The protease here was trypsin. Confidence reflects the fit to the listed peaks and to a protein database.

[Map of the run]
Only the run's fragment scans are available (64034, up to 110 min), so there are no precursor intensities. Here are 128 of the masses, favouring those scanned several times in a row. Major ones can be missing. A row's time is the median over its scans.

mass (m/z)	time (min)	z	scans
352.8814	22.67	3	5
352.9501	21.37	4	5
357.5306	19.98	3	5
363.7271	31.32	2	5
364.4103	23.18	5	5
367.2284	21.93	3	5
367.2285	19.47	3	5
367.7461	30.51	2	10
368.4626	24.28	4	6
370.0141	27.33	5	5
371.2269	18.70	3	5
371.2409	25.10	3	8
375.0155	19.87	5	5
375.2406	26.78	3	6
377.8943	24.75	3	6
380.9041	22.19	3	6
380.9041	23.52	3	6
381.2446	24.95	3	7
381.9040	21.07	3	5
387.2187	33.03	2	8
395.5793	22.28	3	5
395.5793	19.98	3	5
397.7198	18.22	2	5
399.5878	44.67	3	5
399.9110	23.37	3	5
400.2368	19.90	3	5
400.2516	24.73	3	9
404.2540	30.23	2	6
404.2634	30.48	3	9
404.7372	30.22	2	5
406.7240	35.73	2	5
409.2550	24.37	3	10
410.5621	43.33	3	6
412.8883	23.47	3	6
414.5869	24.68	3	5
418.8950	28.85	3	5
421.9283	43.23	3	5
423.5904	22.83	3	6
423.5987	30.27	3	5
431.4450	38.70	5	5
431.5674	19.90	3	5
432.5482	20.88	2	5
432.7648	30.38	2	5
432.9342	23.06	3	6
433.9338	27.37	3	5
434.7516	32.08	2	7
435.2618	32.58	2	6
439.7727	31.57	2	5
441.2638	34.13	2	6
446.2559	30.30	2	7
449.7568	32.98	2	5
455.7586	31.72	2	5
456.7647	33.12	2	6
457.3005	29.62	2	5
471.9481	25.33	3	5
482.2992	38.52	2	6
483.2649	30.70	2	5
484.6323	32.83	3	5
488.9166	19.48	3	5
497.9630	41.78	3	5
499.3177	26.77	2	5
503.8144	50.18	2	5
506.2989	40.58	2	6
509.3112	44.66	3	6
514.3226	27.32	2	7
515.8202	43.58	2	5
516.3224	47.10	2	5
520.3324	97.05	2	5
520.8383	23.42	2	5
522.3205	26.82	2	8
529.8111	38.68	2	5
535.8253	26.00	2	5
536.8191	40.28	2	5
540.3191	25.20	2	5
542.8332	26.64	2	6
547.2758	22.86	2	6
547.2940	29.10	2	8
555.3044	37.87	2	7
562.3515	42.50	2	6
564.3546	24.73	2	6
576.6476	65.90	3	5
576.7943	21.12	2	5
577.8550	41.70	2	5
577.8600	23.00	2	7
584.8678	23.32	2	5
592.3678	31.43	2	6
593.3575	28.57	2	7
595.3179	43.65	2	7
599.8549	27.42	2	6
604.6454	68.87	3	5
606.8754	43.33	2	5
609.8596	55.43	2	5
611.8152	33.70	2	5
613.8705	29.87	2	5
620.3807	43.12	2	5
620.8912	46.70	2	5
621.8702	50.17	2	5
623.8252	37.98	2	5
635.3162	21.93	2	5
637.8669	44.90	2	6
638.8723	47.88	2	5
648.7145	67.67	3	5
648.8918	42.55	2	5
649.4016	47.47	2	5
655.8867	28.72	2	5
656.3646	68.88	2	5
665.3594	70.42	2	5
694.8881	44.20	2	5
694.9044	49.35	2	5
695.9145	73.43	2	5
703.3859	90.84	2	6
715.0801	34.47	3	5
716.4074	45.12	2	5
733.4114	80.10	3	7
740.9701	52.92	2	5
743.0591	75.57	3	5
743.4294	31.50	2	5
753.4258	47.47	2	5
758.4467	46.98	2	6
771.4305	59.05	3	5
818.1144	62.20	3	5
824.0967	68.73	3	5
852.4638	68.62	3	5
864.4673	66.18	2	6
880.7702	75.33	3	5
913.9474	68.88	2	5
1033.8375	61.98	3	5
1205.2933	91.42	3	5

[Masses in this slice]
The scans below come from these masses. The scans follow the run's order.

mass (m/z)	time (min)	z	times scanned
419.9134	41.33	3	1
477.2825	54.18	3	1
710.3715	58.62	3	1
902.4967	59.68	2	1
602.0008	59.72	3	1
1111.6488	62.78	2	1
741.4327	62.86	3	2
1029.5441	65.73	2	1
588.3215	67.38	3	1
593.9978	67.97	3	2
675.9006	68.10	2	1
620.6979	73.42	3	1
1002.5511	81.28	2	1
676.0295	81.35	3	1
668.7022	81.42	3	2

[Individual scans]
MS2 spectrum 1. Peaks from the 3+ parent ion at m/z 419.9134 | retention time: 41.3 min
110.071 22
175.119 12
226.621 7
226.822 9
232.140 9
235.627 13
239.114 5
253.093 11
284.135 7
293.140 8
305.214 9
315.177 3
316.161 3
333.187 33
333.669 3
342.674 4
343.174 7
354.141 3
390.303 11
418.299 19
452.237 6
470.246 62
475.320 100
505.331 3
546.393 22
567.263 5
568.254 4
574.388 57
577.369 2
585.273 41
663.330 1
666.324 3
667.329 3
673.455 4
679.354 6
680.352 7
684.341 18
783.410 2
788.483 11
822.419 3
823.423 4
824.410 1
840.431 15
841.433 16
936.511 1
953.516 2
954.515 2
Best hit: [TMTpro]-IGVVDHTGR - near certain, 99%
Peak assignments:
H immonium	110.071
y1	175.119
y4-H2O(2+)	226.621
y2	232.140
y4(2+)	235.627
HT internal	239.114
DH internal	253.093
y5-H2O(2+)	284.135
y5(2+)	293.140
whole tag	305.214
y3-H2O	315.177
y3-NH3	316.161
y3	333.187
y6-H2O(2+)	333.669
y6(2+)	342.674
DHT internal	354.141
a1	390.303
b1	418.299
y4-H2O	452.237
y4	470.246
b2	475.320
a3	546.393
y5-H2O	567.263
b3	574.388
y5	585.273
y6-H2O	666.324
b4	673.455
y6	684.341
y7	783.410
b5	788.483
y8-H2O	822.419
y8	840.431
y8 13C	841.433

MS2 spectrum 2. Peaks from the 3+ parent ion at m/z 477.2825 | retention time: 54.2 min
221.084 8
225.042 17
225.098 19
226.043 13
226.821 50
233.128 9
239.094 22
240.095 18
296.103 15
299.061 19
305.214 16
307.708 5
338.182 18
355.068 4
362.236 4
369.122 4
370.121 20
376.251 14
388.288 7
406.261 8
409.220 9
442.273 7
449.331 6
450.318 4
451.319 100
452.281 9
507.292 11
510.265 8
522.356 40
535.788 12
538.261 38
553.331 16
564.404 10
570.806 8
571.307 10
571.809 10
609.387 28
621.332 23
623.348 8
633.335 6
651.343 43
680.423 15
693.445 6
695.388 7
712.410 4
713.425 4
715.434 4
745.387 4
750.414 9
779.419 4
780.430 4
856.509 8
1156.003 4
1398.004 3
Best hit: SHLAELVASAK[TMTpro] - near certain, 99%
Peak assignments:
b2	225.098
whole tag	305.214
b3	338.182
b4	409.220
y1	451.319
a5	510.265
y2	522.356
b5	538.261
y3	609.387
a6	623.348
b6-H2O	633.335
b6	651.343
y4	680.423
b7	750.414

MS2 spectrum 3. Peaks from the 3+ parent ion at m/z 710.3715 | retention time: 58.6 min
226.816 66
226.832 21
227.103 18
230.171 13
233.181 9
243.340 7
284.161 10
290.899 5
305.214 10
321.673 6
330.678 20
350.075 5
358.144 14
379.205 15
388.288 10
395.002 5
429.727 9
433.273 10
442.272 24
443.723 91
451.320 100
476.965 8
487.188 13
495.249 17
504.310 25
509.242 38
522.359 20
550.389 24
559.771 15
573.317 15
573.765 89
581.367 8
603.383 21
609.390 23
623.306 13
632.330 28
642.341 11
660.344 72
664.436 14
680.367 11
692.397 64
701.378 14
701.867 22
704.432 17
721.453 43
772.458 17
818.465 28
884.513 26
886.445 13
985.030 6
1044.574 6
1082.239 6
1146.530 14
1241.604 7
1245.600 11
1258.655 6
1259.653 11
Best hit: [TMTpro]-HMSPEMEVYGNVK[TMTpro] - near certain, 99%
Peak assignments:
PE internal	227.103
whole tag	305.214
b3-H2O(2+)	321.673
b3(2+)	330.678
PEM internal	358.144
b4(2+)	379.205
b1	442.272
b5(2+)	443.723
y1	451.320
PEME internal	487.188
b6(2+)	509.242
y2	550.389
b2	573.317
b7(2+)	573.765
b8(2+)	623.306
b3-H2O	642.341
b3	660.344
y3	664.436
y4-NH3	704.432
y4	721.453
y5	884.513
b5	886.445
b7	1146.530
b8	1245.600

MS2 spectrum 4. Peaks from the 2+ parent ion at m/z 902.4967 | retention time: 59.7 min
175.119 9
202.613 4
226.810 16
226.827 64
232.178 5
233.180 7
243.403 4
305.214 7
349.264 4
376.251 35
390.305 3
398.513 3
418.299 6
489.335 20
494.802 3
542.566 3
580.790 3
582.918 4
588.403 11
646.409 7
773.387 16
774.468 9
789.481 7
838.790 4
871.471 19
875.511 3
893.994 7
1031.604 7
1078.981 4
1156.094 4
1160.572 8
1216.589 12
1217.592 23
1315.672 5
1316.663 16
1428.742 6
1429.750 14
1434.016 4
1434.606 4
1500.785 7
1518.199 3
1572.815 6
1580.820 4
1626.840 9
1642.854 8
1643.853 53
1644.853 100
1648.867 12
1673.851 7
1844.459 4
Best hit: [TMTpro]-ALVGSGIEAQVNGER - very likely, 90%
Peak assignments:
y1	175.119
whole tag	305.214
b1	376.251
b2	489.335
b3	588.403
y7	773.387
b6	789.481
b8	1031.604
y12	1216.589
y14	1428.742

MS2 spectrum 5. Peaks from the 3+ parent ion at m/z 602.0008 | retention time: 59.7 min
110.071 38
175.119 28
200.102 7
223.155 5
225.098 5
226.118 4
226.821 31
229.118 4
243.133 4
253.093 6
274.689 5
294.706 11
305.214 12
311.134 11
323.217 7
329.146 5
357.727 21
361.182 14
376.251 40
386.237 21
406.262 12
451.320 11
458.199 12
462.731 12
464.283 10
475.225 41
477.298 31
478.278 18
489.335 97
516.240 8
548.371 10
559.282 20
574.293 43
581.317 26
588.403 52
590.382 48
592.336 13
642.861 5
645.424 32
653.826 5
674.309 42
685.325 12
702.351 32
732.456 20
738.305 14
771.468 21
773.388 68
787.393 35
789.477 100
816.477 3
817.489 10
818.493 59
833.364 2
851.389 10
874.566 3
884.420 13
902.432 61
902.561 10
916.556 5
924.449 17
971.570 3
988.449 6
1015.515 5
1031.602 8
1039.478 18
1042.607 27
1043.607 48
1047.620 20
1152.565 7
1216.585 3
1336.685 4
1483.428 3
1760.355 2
The same neutral mass as scan 4, in a different charge state and at about the same time. The peaks in common include that scan's b1, b2, b3, b6, b8, y1, y7 and y12.
Best hit: [TMTpro]-ALVGSGIEAQVNGER - near certain, 99%
Peak assignments:
y1	175.119
AQ internal	200.102
IE internal	243.133
whole tag	305.214
EAQ-H2O internal	311.134
EAQ internal	329.146
y3	361.182
b1	376.251
y4-NH3	458.199
y4	475.225
b2	489.335
y5	574.293
b3	588.403
b4	645.424
y6-NH3	685.325
y6	702.351
b5	732.456
b6-H2O	771.468
y7	773.388
b6	789.477
a7	874.566
y8-H2O	884.420
y8	902.432
b7	902.561
y9	1015.515
b8	1031.602
y12	1216.585

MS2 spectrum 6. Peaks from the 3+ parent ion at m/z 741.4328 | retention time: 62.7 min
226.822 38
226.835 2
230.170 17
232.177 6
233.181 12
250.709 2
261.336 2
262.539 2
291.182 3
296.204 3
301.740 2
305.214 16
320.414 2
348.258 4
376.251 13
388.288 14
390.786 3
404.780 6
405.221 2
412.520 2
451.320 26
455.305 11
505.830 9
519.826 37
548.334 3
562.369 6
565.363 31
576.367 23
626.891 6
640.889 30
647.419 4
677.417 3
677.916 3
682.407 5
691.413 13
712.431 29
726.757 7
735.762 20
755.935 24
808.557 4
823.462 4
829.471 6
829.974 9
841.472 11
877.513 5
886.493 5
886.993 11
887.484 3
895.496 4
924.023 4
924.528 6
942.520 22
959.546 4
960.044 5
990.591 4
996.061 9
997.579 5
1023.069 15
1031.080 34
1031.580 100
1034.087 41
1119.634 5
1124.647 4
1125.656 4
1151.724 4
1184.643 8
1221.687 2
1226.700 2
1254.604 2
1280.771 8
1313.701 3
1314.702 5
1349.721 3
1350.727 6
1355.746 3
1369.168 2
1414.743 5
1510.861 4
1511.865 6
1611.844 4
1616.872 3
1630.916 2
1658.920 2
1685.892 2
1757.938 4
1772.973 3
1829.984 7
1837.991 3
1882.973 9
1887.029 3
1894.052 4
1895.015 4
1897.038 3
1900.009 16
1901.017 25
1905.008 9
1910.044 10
Best hit: [TMTpro]-AK[TMTpro]TELETEFNK[TMTpro] - near certain, 99%
Peak assignments:
whole tag	305.214
a1	348.258
b1	376.251
b2(2+)	404.780
y1	451.320
b3(2+)	455.305
b4(2+)	519.826
y2-NH3	548.334
y2	565.363
b5(2+)	576.367
b6(2+)	640.889
b7-H2O(2+)	682.407
b7(2+)	691.413
y3	712.431
p-NH3(3+)	735.762
b8(2+)	755.935
b2	808.557
y4-H2O	823.462
b9(2+)	829.471
b9(2+) 13C	829.974
y4	841.472
b10(2+)	886.493
y10(2+)	924.023
y10(2+) 13C	924.528
y5	942.520
b5	1151.724
y7	1184.643
b6	1280.771
y8	1313.701
y8 13C	1314.702
y9	1414.743
b8	1510.861
b8 13C	1511.865

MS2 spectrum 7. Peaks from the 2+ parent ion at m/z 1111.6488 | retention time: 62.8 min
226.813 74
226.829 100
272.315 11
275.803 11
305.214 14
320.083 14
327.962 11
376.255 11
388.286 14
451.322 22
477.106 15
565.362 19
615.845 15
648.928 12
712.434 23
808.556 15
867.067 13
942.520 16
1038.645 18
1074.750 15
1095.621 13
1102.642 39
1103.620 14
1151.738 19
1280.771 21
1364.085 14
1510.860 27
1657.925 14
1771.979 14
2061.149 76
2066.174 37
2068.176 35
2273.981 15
Same neutral mass as scan 6, in a different charge state and at about the same time. The peaks in common include scan 6's b2, b5, b6, b8, y1, y2, y3 and y5.
Best hit: [TMTpro]-AK[TMTpro]TELETEFNK[TMTpro] - near certain, 99%
Peak assignments:
whole tag	305.214
b1	376.255
y1	451.322
y2	565.362
y3	712.434
b2	808.556
y5	942.520
b4	1038.645
p-H2O(2+)	1102.642
b5	1151.738
b6	1280.771
b8	1510.860
b9	1657.925
b10	1771.979

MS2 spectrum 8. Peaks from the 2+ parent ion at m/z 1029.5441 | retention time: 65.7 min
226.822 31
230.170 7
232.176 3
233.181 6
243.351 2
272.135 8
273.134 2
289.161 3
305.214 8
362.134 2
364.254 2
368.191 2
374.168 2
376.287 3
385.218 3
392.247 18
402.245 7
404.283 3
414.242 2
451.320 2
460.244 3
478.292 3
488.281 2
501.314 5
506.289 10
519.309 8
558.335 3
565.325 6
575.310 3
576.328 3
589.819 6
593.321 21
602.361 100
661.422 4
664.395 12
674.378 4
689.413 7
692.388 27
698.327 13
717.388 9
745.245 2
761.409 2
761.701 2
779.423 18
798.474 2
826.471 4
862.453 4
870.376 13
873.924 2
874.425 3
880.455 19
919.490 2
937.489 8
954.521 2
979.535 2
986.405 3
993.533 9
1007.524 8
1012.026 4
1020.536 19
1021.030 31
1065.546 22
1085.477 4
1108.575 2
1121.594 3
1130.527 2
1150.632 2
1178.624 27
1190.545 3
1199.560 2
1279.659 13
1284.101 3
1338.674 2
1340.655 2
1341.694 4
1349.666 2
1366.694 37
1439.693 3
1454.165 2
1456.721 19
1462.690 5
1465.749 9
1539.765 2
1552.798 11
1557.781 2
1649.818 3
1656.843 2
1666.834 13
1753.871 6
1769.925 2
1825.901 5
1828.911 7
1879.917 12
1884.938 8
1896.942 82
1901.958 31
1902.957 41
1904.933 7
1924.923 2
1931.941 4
Best hit: [TMTpro]-SNSVSTGQIYDTVLNR - near certain, 99%
Peak assignments:
y2-NH3	272.135
y2	289.161
whole tag	305.214
a1	364.254
STGQ internal	374.168
y3-NH3	385.218
b1	392.247
y3	402.245
a2	478.292
b2-H2O	488.281
y4	501.314
b2	506.289
a3	565.325
b3-H2O	575.310
b3	593.321
y5	602.361
a4	664.395
b4-H2O	674.378
b4	692.388
y6	717.388
b5-H2O	761.409
b5	779.423
b6-H2O	862.453
b7	937.489
y8	993.533
p-H2O(2+)	1020.536
p-NH3(2+)	1021.030
b8	1065.546
y9	1121.594
a9	1150.632
b9	1178.624
y11	1279.659
b10	1341.694
y12-NH3	1349.666
y12	1366.694
b11-NH3	1439.693
b11	1456.721
y13	1465.749
b12-H2O	1539.765
y14	1552.798
b12	1557.781
y15-NH3	1649.818
b13	1656.843
y15	1666.834
b14	1769.925
Apparently also in the isolation window: [TMTpro]-VDGLHYFSDNK[TMTpro]DVDGDQTYMR (3+), giving b2 519.309, b3 576.328, b4 689.413, y5 698.327, b5 826.471, y7 870.376

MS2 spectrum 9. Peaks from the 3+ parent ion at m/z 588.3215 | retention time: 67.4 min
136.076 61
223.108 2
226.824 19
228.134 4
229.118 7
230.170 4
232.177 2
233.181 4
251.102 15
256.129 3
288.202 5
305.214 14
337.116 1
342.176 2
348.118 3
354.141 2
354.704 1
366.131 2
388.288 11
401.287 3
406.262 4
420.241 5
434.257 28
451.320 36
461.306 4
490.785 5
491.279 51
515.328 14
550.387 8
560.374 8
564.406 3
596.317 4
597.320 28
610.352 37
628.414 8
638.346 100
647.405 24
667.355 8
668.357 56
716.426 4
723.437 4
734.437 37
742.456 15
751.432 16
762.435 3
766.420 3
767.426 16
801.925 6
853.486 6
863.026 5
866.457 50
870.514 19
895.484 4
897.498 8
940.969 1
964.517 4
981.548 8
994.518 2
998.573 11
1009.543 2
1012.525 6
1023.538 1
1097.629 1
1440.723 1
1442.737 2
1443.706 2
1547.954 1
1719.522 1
Best hit: [TMTpro]-EGFIDYSN[Ammonia-loss]VK[TMTpro] - likely, 75%
Peak assignments:
Y immonium	136.076
YS-CO internal	223.108
ID internal	229.118
YS internal	251.102
whole tag	305.214
YSN[Ammonia-loss] internal	348.118
DYS internal	366.131
a1	406.262
b1	434.257
y1	451.320
b2	491.279
y2	550.387
a3	610.352
b3	638.346
y3	647.405
y4-H2O	716.426
a4	723.437
y4	734.437
b4	751.432
b5	866.457
y5	897.498
y6-H2O	994.518
y6	1012.525

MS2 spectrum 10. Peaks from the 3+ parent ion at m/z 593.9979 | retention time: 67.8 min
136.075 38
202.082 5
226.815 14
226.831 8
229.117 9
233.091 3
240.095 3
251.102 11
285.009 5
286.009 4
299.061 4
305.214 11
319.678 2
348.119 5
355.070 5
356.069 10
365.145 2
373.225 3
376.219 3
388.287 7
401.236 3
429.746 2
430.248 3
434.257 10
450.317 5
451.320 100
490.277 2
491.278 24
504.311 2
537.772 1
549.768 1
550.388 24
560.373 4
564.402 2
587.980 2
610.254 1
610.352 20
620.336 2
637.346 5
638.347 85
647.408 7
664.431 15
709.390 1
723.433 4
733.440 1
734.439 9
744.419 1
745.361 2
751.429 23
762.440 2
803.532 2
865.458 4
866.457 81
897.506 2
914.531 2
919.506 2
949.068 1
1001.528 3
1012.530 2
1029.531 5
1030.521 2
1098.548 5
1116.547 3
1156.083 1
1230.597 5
Best hit: [TMTpro]-EGFIDYSNVK[TMTpro] - near certain, 99%
Peak assignments:
Y immonium	136.075
SN internal	202.082
ID internal	229.117
YS-H2O internal	233.091
YS internal	251.102
whole tag	305.214
YSN internal	365.145
b1	434.257
y1	451.320
b2	491.278
y2	550.388
a3	610.352
b3-H2O	620.336
b3	638.347
y3-NH3	647.408
y3	664.431
a4	723.433
y4-NH3	734.439
b4	751.429
b5	866.457
y5-NH3	897.506
y5	914.531
y6-NH3	1012.530
b7-H2O	1098.548
b7	1116.547
b8	1230.597

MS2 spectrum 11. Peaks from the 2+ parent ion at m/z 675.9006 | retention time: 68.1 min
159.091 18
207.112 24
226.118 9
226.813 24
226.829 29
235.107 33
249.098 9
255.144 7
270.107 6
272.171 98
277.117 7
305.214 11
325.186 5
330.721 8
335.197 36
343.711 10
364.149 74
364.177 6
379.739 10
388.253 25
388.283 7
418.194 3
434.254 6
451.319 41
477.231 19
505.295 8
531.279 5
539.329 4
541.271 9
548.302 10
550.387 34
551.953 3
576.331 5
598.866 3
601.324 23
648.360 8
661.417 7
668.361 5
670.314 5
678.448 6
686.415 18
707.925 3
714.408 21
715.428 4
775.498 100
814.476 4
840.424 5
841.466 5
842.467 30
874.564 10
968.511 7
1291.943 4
Best hit: SFEIVPQVK[TMTpro] - near certain, 99%
Peak assignments:
a2	207.112
PQ internal	226.118
b2	235.107
FE internal	277.117
whole tag	305.214
VPQ internal	325.186
b3	364.149
y4-NH3(2+)	379.739
y4(2+)	388.253
y1	451.319
b4	477.231
y2	550.387
y3-NH3	661.417
y3	678.448
y4	775.498
y5	874.564

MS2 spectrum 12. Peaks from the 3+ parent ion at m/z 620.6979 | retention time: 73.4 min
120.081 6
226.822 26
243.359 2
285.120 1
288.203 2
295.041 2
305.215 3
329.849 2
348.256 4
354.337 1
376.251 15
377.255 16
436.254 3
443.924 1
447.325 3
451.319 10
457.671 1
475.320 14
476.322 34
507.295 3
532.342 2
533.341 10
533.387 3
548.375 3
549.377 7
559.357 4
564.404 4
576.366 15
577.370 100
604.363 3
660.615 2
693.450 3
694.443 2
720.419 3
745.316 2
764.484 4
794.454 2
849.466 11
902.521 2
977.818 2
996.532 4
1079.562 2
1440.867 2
Best hit: [TMTpro]-VTASGEFVAEIK[TMTpro] at M+1 - near certain, 98%
Peak assignments:
F immonium	120.081
whole tag	305.215
y1	451.319
a3	548.375
a3 13C	549.377
y2	564.404
b3	576.366
b3 13C	577.370
y3	693.450
b5	720.419
y4	764.484
b6	849.466
b7	996.532

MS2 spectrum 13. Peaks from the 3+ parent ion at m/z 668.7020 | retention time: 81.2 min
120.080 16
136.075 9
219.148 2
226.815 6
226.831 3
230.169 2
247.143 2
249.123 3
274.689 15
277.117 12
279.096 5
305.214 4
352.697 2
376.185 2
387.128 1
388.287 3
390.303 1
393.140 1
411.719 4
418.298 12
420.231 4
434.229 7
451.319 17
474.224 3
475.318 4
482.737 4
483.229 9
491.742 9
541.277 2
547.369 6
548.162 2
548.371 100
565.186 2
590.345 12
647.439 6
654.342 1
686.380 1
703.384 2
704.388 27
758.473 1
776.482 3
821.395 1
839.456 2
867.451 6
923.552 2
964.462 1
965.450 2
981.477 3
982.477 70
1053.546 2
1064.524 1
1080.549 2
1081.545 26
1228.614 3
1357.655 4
Best hit: [TMTpro]-LGDNYDVFEVPK[TMTpro] - near certain, 99%
Peak assignments:
F immonium	120.080
Y immonium	136.075
VF-CO internal	219.148
VF internal	247.143
FE-CO internal	249.123
y2(2+)	274.689
FE internal	277.117
YD internal	279.096
whole tag	305.214
VFE internal	376.185
a1	390.303
DNY internal	393.140
b1	418.298
y1	451.319
b2	475.318
y2	548.371
b3	590.345
y3	647.439
b4-H2O	686.380
b4	704.388
y4-H2O	758.473
y4	776.482
a5	839.456
b5	867.451
y5	923.552
b6-H2O	964.462
b6-NH3	965.450
b6	982.477
a7	1053.546
b7-NH3	1064.524
b7	1081.545
b8	1228.614
b9	1357.655

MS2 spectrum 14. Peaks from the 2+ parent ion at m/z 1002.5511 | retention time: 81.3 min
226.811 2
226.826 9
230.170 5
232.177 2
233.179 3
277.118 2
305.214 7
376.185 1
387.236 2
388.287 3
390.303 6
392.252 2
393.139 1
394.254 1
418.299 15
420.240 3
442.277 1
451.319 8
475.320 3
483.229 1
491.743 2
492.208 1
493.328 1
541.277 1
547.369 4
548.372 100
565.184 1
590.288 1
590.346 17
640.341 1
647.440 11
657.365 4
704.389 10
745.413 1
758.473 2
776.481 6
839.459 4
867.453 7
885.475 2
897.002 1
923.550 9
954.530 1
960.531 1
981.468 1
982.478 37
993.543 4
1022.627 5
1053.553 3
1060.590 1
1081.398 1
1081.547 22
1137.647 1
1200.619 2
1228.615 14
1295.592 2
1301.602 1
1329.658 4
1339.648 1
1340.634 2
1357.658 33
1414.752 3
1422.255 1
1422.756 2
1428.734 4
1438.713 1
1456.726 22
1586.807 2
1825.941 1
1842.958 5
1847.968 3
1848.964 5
Same neutral mass as scan 13, in a different charge state and at about the same time. Shared peaks include scan 13's b7, b8, b9, y1, y2, y3, y4 and y5.
Best hit: [TMTpro]-LGDNYDVFEVPK[TMTpro] - near certain, 99%
Peak assignments:
FE internal	277.118
whole tag	305.214
VFE internal	376.185
a1	390.303
DNY internal	393.139
b1	418.299
y1	451.319
b2	475.320
NYDV internal	492.208
y2	548.372
b3	590.346
y3	647.440
b4	704.389
y4-H2O	758.473
y4	776.481
a5	839.459
b5	867.453
y5	923.550
b6	982.478
p-H2O(2+)	993.543
y6	1022.627
a7	1053.553
b7	1081.547
y7	1137.647
a8	1200.619
b8	1228.615
a9	1329.658
b9-H2O	1339.648
b9-NH3	1340.634
b9	1357.658
y9	1414.752
a10	1428.734
b10-H2O	1438.713
b10	1456.726
y11	1586.807

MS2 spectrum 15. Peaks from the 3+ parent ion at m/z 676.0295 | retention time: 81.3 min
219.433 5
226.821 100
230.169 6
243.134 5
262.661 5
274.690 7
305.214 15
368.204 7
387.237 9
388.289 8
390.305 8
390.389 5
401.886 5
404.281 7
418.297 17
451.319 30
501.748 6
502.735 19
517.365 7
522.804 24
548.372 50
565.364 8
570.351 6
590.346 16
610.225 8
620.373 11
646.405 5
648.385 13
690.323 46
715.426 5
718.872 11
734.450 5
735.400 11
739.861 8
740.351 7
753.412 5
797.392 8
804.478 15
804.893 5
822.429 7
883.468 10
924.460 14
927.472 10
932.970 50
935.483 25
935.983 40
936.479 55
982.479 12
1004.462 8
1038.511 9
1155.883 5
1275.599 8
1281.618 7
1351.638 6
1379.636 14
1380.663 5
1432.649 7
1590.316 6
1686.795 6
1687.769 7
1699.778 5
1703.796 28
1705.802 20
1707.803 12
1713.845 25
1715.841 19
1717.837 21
Against scan 14, the neutral mass is about 21.98 Da heavier. Shared peaks include scan 14's b1, b3, y1 and y2. Shifted by that mass: that scan's b6 to 1004.462, b9 to 1379.636.
Best hit: [TMTpro]-LGDNYDVFEVPK[TMTpro] with a sodium ion in place of a proton (+21.982 Da); the site is not settled - very likely, 90%
Peak assignments:
y2(2+)	274.690
whole tag	305.214
a1	390.305
b1	418.297
y1	451.319
y2	548.372
b3	590.346
y9(2+)	718.872
y11(2+)	804.893
b6	1004.462
a9	1351.638
b9	1379.636

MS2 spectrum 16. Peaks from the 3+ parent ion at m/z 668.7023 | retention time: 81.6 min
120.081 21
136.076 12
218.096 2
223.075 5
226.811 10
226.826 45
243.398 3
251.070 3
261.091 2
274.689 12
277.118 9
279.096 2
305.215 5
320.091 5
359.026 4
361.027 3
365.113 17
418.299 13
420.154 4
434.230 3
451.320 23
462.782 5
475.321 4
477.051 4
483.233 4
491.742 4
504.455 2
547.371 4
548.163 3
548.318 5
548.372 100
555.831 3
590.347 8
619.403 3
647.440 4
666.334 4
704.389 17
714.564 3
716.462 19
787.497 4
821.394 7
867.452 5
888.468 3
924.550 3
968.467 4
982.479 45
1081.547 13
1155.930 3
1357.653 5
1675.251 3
The same precursor as scan 13 and at about the same time. Shared peaks include scan 13's b5, b6, b7, b9, y1, y2, y2(2+) and y3.
Best hit: [TMTpro]-LGDNYDVFEVPK[TMTpro] - near certain, 99%
Peak assignments:
F immonium	120.081
Y immonium	136.076
y2(2+)	274.689
FE internal	277.118
YD internal	279.096
whole tag	305.215
b1	418.299
y1	451.320
b2	475.321
y2	548.372
b3	590.347
y3	647.440
b4	704.389
b5	867.452
b6	982.479
b7	1081.547
b9	1357.653

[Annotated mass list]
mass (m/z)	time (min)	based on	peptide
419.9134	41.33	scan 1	[TMTpro]-IGVVDHTGR
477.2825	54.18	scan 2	SHLAELVASAK[TMTpro]
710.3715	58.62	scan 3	[TMTpro]-HMSPEMEVYGNVK[TMTpro]
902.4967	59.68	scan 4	[TMTpro]-ALVGSGIEAQVNGER
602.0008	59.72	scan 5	[TMTpro]-ALVGSGIEAQVNGER
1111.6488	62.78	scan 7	[TMTpro]-AK[TMTpro]TELETEFNK[TMTpro]
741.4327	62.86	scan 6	[TMTpro]-AK[TMTpro]TELETEFNK[TMTpro]
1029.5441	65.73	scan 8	[TMTpro]-SNSVSTGQIYDTVLNR
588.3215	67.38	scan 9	[TMTpro]-EGFIDYSN[Ammonia-loss]VK[TMTpro] (uncertain)
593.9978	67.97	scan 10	[TMTpro]-EGFIDYSNVK[TMTpro]
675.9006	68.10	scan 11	SFEIVPQVK[TMTpro]
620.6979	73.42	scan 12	[TMTpro]-VTASGEFVAEIK[TMTpro] at M+1
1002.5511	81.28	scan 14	[TMTpro]-LGDNYDVFEVPK[TMTpro]
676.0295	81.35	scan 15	[TMTpro]-LGDNYDVFEVPK[TMTpro] + a sodium ion in place of a proton (+21.982 Da) (site open)
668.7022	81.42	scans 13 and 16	[TMTpro]-LGDNYDVFEVPK[TMTpro]